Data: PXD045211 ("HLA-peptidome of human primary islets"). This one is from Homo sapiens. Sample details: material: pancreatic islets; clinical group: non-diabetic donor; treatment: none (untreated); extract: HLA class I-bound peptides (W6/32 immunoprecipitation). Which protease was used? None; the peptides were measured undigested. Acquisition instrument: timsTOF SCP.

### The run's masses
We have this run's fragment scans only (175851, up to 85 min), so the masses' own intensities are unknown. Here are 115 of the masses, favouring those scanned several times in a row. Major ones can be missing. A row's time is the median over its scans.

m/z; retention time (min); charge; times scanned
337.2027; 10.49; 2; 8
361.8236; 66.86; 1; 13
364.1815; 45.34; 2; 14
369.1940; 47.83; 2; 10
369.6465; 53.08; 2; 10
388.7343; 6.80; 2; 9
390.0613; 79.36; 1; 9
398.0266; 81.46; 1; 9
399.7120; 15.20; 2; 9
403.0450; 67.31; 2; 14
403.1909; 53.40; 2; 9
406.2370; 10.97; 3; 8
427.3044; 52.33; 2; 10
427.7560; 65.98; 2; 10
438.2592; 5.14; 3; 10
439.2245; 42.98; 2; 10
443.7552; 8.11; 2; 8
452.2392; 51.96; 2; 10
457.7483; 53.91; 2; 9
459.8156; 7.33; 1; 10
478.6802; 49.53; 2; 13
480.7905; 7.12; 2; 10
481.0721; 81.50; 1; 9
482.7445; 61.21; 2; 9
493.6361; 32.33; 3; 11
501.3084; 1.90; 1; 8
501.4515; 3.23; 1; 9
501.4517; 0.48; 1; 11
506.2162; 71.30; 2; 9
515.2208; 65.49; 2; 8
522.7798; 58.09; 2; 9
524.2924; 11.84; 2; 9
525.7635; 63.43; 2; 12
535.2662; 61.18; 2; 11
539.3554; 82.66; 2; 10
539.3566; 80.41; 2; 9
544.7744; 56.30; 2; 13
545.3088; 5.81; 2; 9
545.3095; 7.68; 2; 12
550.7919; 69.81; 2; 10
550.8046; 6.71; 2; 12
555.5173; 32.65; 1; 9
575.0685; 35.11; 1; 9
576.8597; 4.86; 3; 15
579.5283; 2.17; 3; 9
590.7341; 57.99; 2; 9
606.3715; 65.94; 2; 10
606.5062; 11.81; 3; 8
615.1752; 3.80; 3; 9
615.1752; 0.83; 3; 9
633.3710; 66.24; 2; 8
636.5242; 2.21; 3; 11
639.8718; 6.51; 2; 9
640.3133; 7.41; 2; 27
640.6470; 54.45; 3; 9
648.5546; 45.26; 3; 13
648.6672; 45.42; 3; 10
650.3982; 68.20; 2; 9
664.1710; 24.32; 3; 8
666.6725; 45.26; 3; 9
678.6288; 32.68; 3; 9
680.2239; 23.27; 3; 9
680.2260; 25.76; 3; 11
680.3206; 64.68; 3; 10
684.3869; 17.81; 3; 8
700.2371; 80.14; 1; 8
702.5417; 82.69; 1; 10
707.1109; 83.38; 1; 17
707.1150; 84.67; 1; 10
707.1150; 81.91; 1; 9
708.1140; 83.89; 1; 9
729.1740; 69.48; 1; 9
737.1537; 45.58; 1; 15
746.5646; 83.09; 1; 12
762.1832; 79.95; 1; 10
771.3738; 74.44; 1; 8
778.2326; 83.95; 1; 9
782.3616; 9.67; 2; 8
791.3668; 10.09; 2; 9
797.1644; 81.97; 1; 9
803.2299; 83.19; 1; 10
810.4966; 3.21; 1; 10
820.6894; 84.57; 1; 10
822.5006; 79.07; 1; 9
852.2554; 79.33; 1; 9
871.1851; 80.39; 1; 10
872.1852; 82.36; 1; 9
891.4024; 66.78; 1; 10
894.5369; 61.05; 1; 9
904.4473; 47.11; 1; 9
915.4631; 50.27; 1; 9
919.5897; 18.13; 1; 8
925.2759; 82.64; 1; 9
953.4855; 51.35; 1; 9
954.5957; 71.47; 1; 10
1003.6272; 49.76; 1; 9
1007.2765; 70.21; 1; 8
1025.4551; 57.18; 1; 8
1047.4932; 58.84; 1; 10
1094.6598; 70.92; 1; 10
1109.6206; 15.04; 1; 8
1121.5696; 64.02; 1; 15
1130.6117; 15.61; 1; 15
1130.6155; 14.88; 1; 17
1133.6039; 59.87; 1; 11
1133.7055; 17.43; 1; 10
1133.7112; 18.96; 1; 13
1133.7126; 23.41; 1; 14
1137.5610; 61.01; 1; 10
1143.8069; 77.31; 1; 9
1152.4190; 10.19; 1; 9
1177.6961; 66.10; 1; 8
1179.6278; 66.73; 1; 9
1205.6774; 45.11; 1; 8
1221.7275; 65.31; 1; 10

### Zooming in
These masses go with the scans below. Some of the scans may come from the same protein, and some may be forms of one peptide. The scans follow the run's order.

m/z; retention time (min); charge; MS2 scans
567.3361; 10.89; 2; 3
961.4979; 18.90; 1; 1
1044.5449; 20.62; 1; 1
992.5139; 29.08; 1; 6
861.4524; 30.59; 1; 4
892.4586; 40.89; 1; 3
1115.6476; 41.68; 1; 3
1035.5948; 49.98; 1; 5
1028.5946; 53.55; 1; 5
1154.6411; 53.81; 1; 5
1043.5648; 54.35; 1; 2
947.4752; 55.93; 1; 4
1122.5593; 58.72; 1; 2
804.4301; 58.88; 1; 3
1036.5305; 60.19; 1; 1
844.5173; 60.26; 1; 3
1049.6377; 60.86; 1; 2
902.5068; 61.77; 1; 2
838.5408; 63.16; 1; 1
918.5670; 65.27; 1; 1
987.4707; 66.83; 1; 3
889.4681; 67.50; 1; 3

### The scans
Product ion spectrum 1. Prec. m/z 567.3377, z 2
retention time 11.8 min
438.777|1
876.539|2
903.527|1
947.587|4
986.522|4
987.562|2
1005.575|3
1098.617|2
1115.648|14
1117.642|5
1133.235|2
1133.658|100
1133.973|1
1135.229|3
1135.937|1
Best candidate: WATHKLLHK
Certainty: strong
Peak identities:
y7^2+	438.777
y7	876.539
y8	947.587
b8	987.562
precursor	1133.658

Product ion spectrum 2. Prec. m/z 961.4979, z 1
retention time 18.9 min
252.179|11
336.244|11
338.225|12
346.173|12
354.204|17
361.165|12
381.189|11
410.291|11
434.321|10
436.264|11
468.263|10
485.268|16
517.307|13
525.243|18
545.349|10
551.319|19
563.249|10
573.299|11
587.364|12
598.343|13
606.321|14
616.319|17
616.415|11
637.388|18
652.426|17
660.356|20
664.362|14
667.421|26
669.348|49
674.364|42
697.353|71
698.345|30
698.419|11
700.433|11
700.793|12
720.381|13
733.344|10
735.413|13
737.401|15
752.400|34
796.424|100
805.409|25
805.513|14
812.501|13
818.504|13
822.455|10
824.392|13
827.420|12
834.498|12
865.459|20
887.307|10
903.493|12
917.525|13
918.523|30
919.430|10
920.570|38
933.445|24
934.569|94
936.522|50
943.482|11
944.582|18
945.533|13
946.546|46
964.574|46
Best candidate: GVMKSGHVF
Certainty: very strong
Peak identities:
b5-18	485.268
a7	669.348
y6	674.364
b7	697.353
b7 isotope	698.345
b8	796.424
y7	805.409
precursor-18	943.482

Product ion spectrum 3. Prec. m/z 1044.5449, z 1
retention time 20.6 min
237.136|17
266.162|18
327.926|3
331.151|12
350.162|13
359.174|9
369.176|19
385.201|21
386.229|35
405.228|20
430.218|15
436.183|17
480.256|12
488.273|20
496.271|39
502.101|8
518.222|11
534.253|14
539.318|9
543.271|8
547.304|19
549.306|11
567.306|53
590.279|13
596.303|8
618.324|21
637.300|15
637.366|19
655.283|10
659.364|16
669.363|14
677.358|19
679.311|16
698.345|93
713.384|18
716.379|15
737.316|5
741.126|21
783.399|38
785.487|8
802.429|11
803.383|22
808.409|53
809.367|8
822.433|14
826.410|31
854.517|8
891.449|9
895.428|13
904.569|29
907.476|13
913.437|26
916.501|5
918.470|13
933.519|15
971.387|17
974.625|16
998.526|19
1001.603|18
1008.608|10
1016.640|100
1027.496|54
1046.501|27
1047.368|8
Best candidate: HVMKAMQSL
Certainty: very strong
Peak identities:
b2	237.136
b4	496.271
a5	539.318
b5-18	549.306
b5	567.306
y6-18	659.364
y6	677.358
b6	698.345
y7	808.409
b7-17	809.367
b7	826.410
b8-18	895.428
y8	907.476
b8	913.437
precursor-17	1027.496

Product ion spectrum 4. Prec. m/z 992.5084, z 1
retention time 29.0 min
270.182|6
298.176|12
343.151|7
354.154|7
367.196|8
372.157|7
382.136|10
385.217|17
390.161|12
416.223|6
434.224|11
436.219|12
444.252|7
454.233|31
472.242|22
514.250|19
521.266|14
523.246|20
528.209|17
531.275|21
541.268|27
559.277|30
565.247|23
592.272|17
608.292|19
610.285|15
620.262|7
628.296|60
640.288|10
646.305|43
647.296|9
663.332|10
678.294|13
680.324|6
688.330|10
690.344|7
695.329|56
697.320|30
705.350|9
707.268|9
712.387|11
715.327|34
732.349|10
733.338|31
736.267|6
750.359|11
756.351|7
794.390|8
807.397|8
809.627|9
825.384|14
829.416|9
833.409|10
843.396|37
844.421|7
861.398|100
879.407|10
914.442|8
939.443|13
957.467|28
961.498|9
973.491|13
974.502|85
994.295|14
Best candidate: SPISSSSSQL
Certainty: very strong
Peak identities:
a3	270.182
b3	298.176
b4	385.217
SSSQ internal	390.161
y4	434.224
a5	444.252
b5-18	454.233
b5	472.242
y5	521.266
a6	531.275
b6-18	541.268
b6	559.277
y6	608.292
b7-18	628.296
b7	646.305
y7-17	678.294
y7	695.329
a8	705.350
b8-18	715.327
b8	733.338
a9	833.409
b9-18	843.396
b9	861.398
precursor-18	974.502

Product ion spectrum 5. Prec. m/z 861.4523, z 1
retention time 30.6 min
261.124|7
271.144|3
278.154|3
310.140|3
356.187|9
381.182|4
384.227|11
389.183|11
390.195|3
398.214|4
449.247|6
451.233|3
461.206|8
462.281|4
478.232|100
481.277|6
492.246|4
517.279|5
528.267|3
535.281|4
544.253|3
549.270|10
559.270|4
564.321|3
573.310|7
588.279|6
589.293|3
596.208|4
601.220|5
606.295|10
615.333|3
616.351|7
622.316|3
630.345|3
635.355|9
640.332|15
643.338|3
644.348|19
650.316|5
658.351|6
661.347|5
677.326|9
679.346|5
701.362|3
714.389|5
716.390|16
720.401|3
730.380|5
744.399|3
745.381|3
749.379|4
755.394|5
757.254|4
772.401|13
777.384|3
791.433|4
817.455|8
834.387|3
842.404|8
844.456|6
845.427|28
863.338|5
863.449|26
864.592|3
Best candidate: ALAGAPYQA
Certainty: very strong
Peak identities:
y3	381.182
b5	384.227
PYQ internal	389.183
y4-17	461.206
y4	478.232
b6	481.277
y5	549.270
y6	606.295
a7	616.351
b7	644.348
y7	677.326
a8	744.399
b8-17	755.394
b8	772.401

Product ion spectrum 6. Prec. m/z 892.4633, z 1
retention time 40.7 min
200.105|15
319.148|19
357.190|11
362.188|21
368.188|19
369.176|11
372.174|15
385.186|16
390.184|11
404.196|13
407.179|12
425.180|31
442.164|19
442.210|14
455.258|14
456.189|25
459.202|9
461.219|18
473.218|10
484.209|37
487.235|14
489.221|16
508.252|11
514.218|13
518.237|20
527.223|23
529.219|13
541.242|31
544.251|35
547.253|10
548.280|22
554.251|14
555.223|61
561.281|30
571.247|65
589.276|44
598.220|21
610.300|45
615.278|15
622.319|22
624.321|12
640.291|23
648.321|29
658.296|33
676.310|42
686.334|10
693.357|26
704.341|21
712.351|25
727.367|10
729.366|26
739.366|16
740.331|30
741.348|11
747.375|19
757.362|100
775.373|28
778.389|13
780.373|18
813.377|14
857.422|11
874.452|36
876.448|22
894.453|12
Best candidate: AQANGFSVV
Certainty: very strong
Peak identities:
b2	200.105
a4	357.190
b4	385.186
ANGF internal	390.184
b5-17	425.180
b5	442.210
a6	561.281
b6	589.276
y6	622.319
a7	648.321
b7-18	658.296
b7	676.310
y7	693.357
a8	747.375
b8-18	757.362
b8	775.373
precursor-18	874.452

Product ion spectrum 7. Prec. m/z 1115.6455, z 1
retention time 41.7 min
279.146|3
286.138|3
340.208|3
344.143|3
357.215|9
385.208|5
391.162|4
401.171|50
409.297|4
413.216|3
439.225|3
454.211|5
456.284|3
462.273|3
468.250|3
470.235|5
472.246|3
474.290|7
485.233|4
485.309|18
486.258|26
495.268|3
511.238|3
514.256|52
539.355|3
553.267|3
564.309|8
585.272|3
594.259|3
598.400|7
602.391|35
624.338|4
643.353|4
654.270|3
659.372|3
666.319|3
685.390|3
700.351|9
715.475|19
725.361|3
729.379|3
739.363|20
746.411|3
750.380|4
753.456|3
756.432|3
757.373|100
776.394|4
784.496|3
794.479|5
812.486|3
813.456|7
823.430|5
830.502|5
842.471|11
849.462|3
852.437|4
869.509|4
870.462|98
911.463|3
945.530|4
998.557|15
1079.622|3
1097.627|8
Best candidate: GLDDIKDLKV
Certainty: very strong
Peak identities:
b3	286.138
LDD internal	344.143
DIK internal	357.215
b4	401.171
y4-18	456.284
DDIK internal	472.246
y4	474.290
KDLK internal	485.309
a5	486.258
b5	514.256
y5	602.391
b6-18	624.338
y6	715.475
a7	729.379
b7-18	739.363
b7	757.373
y7-18	812.486
y7	830.502
a8	842.471
b8	870.462
y8	945.530
b9	998.557
precursor-18	1097.627

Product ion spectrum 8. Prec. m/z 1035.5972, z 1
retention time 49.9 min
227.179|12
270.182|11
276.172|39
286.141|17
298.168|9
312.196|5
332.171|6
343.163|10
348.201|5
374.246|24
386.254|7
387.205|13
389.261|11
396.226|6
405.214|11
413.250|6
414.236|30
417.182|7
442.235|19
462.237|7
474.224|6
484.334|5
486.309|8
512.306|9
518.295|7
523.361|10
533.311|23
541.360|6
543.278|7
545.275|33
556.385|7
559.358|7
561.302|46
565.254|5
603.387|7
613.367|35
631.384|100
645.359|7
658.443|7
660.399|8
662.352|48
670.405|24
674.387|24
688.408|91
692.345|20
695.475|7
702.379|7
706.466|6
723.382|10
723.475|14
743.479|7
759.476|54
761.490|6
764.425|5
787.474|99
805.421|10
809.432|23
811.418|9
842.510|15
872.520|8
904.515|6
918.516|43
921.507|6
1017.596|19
Best candidate: LLFKEGVMV
Certainty: very strong
Peak identities:
b2	227.179
FK internal	276.172
EGV internal	286.141
y3	348.201
b3	374.246
y4-18	387.205
LFK internal	389.261
y4	405.214
KEGV internal	414.236
EGVM internal	417.182
FKEG internal	462.237
b4-18	484.334
LFKE internal	518.295
a5	603.387
b5-18	613.367
b5	631.384
y6	662.352
b6-18	670.405
b6	688.408
a7	759.476
b7	787.474
y7	809.432
y8-18	904.515
b8	918.516
precursor-18	1017.596

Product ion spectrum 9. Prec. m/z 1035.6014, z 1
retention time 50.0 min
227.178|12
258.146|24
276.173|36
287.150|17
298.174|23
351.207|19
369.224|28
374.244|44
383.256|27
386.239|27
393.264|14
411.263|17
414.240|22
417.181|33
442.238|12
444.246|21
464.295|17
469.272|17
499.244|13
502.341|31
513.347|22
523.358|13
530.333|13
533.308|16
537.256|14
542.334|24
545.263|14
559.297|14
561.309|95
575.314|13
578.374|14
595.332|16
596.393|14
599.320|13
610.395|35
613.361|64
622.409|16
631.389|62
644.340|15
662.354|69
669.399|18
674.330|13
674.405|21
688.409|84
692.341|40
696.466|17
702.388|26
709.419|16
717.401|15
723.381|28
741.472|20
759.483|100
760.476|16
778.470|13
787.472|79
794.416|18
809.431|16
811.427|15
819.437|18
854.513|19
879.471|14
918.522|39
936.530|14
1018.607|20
The same precursor as scan 8 and at about the same time. The peaks in common include that scan's b2, b3, b5, b6, b7, b8, y6 and y7.
Best candidate: LLFKEGVMV
Certainty: very strong
Peak identities:
b2	227.178
b3	374.244
KEGV internal	414.240
EGVM internal	417.181
b4	502.341
b5	631.389
y6-18	644.340
y6	662.354
b6	688.409
a7	759.483
a7 isotope	760.476
b7	787.472
y7	809.431
b8	918.522

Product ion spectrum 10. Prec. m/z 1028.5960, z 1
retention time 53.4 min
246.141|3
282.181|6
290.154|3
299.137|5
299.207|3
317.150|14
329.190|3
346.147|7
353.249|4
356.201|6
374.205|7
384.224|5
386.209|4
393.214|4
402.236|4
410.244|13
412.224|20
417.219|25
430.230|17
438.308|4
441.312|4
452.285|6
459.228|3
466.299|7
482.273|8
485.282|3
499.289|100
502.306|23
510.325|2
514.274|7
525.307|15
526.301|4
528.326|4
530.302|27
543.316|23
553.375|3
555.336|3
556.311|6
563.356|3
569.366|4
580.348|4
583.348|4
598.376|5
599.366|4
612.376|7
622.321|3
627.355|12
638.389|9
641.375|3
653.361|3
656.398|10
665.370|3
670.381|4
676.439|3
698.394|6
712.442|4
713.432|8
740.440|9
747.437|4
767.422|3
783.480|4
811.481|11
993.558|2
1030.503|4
Best candidate: VLM[Oxidation]GLPLAQA
Certainty: very strong
Peak identities:
PLA internal	282.181
y4-18	384.224
y4	402.236
PLAQ internal	410.244
b4	417.219
b5-64	466.299
y5	499.289
a5	502.306
b5	530.302
b6-64	563.356
a6	599.366
y6	612.376
b6	627.355
b7-64	676.439
a7	712.442
b7	740.440
a8	783.480
b8	811.481

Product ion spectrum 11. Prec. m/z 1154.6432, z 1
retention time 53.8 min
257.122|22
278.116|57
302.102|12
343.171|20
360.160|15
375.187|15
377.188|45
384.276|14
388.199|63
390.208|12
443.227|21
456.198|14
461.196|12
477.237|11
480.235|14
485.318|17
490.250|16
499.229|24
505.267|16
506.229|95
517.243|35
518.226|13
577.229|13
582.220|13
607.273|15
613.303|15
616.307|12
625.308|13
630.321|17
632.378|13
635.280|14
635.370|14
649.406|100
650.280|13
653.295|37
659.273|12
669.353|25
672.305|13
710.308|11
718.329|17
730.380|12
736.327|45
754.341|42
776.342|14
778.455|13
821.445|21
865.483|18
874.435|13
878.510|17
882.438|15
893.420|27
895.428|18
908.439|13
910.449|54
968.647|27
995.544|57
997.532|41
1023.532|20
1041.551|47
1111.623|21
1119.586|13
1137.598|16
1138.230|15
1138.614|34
Best candidate: NYVEFTRIL
Certainty: very strong
Peak identities:
b2	278.116
b3	377.188
VEFT internal	477.237
y4-17	485.318
b4	506.229
a5	625.308
y5-17	632.378
b5-18	635.280
y5	649.406
b5	653.295
b6-18	736.327
b6	754.341
y6	778.455
b7-17	893.420
b7	910.449
a8	995.544
b8	1023.532
precursor-17	1137.598

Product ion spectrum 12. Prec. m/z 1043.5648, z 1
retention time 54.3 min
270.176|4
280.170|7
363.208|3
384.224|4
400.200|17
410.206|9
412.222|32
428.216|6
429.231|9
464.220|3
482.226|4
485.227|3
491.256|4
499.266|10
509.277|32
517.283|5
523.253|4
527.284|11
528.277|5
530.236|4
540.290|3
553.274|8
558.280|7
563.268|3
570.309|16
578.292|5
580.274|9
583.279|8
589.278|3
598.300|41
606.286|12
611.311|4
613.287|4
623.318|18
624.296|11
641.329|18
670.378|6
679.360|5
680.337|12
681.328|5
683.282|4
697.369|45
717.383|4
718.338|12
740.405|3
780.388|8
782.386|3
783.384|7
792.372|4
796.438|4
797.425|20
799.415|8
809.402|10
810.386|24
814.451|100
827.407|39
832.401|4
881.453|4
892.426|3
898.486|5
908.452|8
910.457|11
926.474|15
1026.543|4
Best candidate: TQPTVNWVV
Certainty: very strong
Peak identities:
VNW internal	400.200
b4-18	410.206
PTVN internal	412.222
b4	428.216
y4-18	499.266
b5-18	509.277
y4	517.283
b5	527.284
PTVNW internal	598.300
b6-18	623.318
b6-17	624.296
b6	641.329
PTVNWV internal	697.369
y7-18	796.438
y7-17	797.425
a7	799.415
b7-18	809.402
b7-17	810.386
y7	814.451
b7	827.407
a8	898.486
b8	926.474
precursor-17	1026.543

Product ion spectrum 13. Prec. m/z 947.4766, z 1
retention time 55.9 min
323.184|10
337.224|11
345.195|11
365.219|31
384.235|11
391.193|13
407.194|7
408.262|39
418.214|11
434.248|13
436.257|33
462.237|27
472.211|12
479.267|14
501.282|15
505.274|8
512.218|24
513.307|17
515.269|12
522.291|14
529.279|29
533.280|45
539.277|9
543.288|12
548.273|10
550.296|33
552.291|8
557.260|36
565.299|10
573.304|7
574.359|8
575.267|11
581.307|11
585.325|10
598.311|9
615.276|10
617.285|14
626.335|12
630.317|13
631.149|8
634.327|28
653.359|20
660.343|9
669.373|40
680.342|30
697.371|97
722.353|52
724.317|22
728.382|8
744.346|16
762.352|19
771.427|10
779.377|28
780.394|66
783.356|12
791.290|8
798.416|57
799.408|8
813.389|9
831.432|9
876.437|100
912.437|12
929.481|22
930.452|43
Best candidate: APGPINFTM
Certainty: very strong
Peak identities:
PGPI internal	365.219
a5	408.262
b5	436.257
PGPIN internal	479.267
y4	512.218
b6-17	533.280
b6	550.296
PINFT internal	573.304
PGPINF internal	626.335
a7	669.373
b7-17	680.342
b7	697.371
y6	722.353
y7-17	762.352
y7	779.377
b8-18	780.394
b8	798.416
b8 isotope	799.408
y8	876.437
precursor-17	930.452

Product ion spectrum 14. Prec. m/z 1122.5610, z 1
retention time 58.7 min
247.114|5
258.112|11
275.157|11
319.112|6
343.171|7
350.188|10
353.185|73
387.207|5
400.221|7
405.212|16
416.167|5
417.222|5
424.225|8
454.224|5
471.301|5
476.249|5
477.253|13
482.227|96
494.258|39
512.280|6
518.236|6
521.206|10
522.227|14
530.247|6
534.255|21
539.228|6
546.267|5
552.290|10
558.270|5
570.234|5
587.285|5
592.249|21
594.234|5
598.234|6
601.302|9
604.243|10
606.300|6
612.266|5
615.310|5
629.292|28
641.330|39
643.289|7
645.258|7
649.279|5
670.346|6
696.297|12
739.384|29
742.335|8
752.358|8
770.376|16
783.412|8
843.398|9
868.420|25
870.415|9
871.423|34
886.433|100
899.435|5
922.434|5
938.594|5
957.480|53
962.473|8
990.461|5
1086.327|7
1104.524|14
Best candidate: [Gln->pyro-Glu]-QIQEFKEAF
Certainty: very strong
Peak identities:
QE internal	258.112
b3	353.185
EFK-18 internal	387.207
EFK internal	405.212
a4	454.224
y4-18	476.249
b4	482.227
y4	494.258
EFKE internal	534.255
a5	601.302
b5-17	612.266
b5	629.292
y5	641.330
b6-18	739.384
y6-18	752.358
y6	770.376
b7-18	868.420
b7	886.433
b8	957.480
precursor-18	1104.524

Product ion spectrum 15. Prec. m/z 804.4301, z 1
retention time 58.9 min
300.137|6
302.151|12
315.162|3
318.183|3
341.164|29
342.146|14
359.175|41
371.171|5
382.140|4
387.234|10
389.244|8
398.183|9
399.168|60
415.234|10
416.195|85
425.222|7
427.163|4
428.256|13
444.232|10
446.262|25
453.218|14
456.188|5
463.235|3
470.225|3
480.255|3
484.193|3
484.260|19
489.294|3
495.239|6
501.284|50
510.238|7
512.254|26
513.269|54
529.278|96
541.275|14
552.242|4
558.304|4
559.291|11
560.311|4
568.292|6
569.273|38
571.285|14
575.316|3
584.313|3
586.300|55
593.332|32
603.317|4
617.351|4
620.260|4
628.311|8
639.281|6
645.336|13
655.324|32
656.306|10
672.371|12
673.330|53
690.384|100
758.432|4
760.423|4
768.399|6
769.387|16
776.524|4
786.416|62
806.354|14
Best candidate: NPFGLGSL
Certainty: very strong
Peak identities:
PFG internal	302.151
GLGS internal	315.162
FGL internal	318.183
b3	359.175
y4	389.244
b4-18	398.183
b4-17	399.168
PFGL internal	415.234
b4	416.195
y5-18	428.256
y5	446.262
a5	501.284
b5-17	512.254
b5	529.278
a6	558.304
PFGLGS internal	559.291
b6-18	568.292
b6-17	569.273
y6-18	575.316
b6	586.300
y6	593.332
a7	645.336
b7-18	655.324
b7-17	656.306
y7-18	672.371
b7	673.330
y7	690.384
precursor-18	786.416

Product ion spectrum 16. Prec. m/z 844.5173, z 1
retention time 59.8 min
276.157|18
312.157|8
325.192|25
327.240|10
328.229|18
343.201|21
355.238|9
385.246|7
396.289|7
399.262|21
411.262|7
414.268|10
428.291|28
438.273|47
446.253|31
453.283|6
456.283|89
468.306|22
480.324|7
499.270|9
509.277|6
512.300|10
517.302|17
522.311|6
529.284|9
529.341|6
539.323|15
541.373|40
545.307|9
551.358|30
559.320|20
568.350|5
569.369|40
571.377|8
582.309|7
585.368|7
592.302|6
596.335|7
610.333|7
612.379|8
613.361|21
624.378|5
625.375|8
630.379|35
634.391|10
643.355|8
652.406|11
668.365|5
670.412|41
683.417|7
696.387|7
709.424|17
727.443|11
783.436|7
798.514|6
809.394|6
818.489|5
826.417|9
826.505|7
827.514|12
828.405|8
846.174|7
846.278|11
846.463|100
Best candidate: TLLAGITGV
Certainty: very strong
Peak identities:
y3	276.157
b3	328.229
AGIT internal	343.201
LLAG internal	355.238
b4	399.262
a5	428.291
b5-18	438.273
y5	446.253
b5	456.283
y6	517.302
a6	541.373
b6-18	551.358
b6	569.369
y7-18	612.379
y7	630.379
b7-18	652.406
b7	670.412
b8-18	709.424
b8	727.443
precursor-18	826.505
precursor-17	827.514

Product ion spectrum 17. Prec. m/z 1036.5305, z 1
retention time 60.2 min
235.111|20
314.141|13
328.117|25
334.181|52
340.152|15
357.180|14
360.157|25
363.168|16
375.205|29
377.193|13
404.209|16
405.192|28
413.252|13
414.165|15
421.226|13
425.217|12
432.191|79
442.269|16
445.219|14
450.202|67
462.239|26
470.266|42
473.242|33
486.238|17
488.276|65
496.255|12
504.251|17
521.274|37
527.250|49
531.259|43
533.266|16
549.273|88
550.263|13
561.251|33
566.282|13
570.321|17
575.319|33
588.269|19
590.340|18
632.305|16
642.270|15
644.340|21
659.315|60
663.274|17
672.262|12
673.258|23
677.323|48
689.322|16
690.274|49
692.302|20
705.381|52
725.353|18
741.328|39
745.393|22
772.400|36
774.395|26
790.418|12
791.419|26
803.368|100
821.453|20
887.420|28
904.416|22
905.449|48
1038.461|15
Best candidate: SQSFVQLDL
Certainty: strong
Peak identities:
SFV internal	334.181
QLD internal	357.180
QSF internal	363.168
FVQ internal	375.205
b4-18	432.191
b4	450.202
QSFV internal	462.239
y4-18	470.266
y4	488.276
a5	521.274
b5-18	531.259
b5	549.273
y5-17	570.321
b6-18	659.315
b6	677.323
b7-18	772.400
b7	790.418
y7	821.453
b8-18	887.420
b8	905.449

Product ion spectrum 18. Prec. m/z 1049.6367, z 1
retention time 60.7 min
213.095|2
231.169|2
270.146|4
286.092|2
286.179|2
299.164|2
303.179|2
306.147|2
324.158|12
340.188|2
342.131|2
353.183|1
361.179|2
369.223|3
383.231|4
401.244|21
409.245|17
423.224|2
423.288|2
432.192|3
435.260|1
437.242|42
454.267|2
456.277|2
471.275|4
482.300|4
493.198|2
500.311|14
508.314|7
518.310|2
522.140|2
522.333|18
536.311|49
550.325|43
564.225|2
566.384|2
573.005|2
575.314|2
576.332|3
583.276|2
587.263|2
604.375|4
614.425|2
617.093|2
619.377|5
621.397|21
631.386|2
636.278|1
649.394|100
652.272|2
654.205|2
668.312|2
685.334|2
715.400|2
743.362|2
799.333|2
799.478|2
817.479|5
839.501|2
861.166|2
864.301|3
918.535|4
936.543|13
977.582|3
Best candidate: LPPEIVPATL
Certainty: very strong
Peak identities:
PAT internal	270.146
y3-18	286.179
PPE-18 internal	306.147
PPE internal	324.158
PEI internal	340.188
y4-18	383.231
y4	401.244
a4	409.245
b4	437.242
y5-18	482.300
y5	500.311
a5	522.333
PPEIV internal	536.311
b5	550.325
a6	621.397
b6-18	631.386
b6	649.394
b8-18	799.478
b8	817.479
y8	839.501
b9	918.535
y9	936.543

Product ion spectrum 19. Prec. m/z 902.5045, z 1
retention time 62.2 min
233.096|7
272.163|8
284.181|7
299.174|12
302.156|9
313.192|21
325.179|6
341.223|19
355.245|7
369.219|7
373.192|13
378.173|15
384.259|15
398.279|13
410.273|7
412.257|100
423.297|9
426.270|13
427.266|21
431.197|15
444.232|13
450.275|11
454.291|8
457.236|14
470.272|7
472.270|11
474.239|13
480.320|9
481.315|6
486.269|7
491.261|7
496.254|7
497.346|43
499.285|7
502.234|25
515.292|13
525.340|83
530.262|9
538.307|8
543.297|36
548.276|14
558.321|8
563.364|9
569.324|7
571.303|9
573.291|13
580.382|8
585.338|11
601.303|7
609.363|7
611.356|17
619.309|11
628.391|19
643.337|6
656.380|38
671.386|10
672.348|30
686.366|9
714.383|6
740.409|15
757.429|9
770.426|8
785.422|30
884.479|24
Best candidate: VAIAGLMEV
Certainty: very strong
Peak identities:
GLM internal	302.156
AIAG internal	313.192
AGLM internal	373.192
y3	378.173
a5	384.259
b5	412.257
GLME internal	431.197
y4	491.261
a6	497.346
b6	525.340
y5-18	530.262
y5	548.276
y6-18	601.303
y6	619.309
a7	628.391
b7	656.380
y7-18	714.383
a8	757.429
b8	785.422
precursor-18	884.479

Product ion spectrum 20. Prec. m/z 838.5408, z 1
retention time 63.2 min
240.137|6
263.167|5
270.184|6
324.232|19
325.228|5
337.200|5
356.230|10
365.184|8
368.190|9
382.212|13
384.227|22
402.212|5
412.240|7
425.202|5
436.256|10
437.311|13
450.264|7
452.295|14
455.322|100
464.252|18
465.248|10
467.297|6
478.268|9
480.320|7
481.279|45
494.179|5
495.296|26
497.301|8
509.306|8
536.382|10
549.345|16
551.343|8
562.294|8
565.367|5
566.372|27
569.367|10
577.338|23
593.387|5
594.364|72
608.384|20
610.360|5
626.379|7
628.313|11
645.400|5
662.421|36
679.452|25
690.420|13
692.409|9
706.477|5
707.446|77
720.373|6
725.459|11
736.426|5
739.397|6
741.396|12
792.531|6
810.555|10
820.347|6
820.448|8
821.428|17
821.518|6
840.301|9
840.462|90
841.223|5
Best candidate: IVGNPLLL
Certainty: very strong
Peak identities:
b3	270.184
PLL internal	324.232
a4	356.230
VGNP internal	368.190
GNPL internal	382.212
b4	384.227
y4-18	437.311
y4	455.322
b5-17	464.252
b5-17 isotope	465.248
b5	481.279
a6	566.372
y5	569.367
b6-17	577.338
b6	594.364
y6	626.379
a7	679.452
b7-17	690.420
b7	707.446
y7	725.459
precursor-17	821.518

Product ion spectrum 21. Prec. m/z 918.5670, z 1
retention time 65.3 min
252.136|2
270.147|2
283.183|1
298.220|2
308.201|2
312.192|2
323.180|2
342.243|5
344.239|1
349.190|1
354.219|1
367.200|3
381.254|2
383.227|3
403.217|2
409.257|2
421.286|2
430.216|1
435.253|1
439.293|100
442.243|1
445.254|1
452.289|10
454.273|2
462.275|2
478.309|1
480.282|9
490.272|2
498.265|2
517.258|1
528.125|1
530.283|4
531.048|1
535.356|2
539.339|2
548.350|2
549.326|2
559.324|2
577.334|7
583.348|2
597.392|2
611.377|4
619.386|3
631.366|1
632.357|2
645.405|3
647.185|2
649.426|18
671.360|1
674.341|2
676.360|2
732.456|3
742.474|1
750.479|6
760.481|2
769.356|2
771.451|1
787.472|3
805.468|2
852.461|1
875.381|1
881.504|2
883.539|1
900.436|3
Best candidate: APTPLPPLL
Certainty: very strong
Peak identities:
b3	270.147
PLP internal	308.201
TPL internal	312.192
y3	342.243
b4-18	349.190
b4	367.200
y4-18	421.286
y4	439.293
a5	452.289
b5-18	462.275
b5	480.282
b6-18	559.324
b6	577.334
y6	649.426
y7-18	732.456
y7	750.479
b8	787.472

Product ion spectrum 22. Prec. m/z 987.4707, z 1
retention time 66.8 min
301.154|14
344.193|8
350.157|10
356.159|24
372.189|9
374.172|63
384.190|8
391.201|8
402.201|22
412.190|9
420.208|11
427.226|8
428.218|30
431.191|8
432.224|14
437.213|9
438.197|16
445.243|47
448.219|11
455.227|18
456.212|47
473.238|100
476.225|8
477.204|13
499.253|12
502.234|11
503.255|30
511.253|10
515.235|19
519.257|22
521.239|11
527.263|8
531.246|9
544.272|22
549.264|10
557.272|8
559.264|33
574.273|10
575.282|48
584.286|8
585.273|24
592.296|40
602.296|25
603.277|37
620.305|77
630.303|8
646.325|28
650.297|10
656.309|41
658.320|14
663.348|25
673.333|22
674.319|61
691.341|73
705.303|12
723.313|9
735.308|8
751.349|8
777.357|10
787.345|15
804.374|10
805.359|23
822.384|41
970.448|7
Best candidate: ATSNVFAMF
Certainty: strong
Peak identities:
SNV internal	301.154
y3-18	350.157
b4-18	356.159
b4	374.172
TSNV internal	402.201
NVFA internal	432.224
a5	445.243
SNVF internal	448.219
b5-18	455.227
b5-17	456.212
b5	473.238
y4	515.235
b6-18	602.296
b6-17	603.277
b6	620.305
a7	663.348
b7-18	673.333
b7-17	674.319
b7	691.341
b8-18	804.374
b8-17	805.359
b8	822.384
precursor-17	970.448

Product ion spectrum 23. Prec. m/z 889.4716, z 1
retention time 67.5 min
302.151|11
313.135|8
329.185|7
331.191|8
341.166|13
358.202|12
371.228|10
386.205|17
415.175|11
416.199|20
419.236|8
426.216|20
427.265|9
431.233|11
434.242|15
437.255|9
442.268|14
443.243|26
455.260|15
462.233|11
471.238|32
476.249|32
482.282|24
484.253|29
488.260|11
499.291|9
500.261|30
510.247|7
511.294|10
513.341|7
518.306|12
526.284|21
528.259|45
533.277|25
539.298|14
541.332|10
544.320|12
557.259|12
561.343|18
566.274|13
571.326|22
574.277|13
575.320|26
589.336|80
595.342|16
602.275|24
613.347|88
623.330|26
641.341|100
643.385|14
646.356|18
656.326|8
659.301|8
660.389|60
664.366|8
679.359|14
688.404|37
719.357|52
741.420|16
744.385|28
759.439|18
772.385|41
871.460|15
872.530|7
Best candidate: GLWGGGLMV
Certainty: very strong
Peak identities:
GLM internal	302.151
y4	419.236
a5	443.243
b5	471.238
a6	500.261
b6-18	510.247
b6	528.259
y6	533.277
a7	613.347
b7-18	623.330
b7	641.341
y7	719.357
a8	744.385
b8	772.385
precursor-18	871.460

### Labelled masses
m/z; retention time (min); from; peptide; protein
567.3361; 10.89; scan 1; WATHKLLHK; METAP1
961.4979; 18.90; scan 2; GVMKSGHVF; METAP1
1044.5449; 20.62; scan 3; HVMKAMQSL; RPS10P5 (or a close relative)
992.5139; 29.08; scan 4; SPISSSSSQL; SETD1B
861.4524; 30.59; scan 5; ALAGAPYQA; PHGDH
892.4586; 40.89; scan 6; AQANGFSVV; METAP1
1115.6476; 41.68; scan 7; GLDDIKDLKV; MOV10
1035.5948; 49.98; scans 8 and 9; LLFKEGVMV; RPS10P5 (or a close relative)
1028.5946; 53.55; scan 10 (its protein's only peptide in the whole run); VLM[Oxidation]GLPLAQA; LYNX1 (rests on one peptide)
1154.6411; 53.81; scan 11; NYVEFTRIL; MYL9
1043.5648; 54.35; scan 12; TQPTVNWVV; EPS15L1
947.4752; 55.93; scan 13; APGPINFTM; MYL9 (or a close relative)
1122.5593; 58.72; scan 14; [Gln->pyro-Glu]-QIQEFKEAF; MYL9 (or a close relative)
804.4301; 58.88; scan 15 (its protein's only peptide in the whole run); NPFGLGSL; UBQLN2 (rests on one peptide)
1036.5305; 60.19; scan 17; SQSFVQLDL; MOV10
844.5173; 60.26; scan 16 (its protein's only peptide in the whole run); TLLAGITGV; CYBB (rests on one peptide)
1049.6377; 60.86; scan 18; LPPEIVPATL; RPS10P5 (or a close relative)
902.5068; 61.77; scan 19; VAIAGLMEV; MOV10
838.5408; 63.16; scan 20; IVGNPLLL; MOV10
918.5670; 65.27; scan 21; APTPLPPLL; SETD1B
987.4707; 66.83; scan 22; ATSNVFAMF; MYL9 (or a close relative)
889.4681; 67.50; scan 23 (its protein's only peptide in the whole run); GLWGGGLMV; TM4SF19 (rests on one peptide)

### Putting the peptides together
- Scans 1, 2 and 6: 3 peptides of Methionine aminopeptidase 1 (METAP1, P53582). These scans cover residues 45-53, 280-288 and 316-324 of its 386 residues.
- Scans 3, 8, 9 and 18: 3 peptides of Putative ribosomal protein eS10-like (RPS10P5, Q9NQ39). These scans cover residues 14-22, 44-52 and 85-94 of its 176 residues. Each could also come from a close relative.
- Scans 4 and 21: 2 peptides of Histone-lysine N-methyltransferase SETD1B (SETD1B, Q9UPS6). These scans cover residues 531-540 and 1496-1504 of its 1966 residues.
- Scans 7, 17, 19 and 20: 4 peptides of Helicase MOV-10 (MOV10, Q9HCE1). These scans cover residues 657-665, 853-862, 884-892 and 918-925 of its 1003 residues.
- Scans 11, 13, 14 and 22: 4 peptides of Myosin regulatory light polypeptide 9 (MYL9, P24844). These scans cover residues 18-26, 30-38, 77-85 and 155-163 of its 172 residues. 3 of the peptides could also come from a close relative.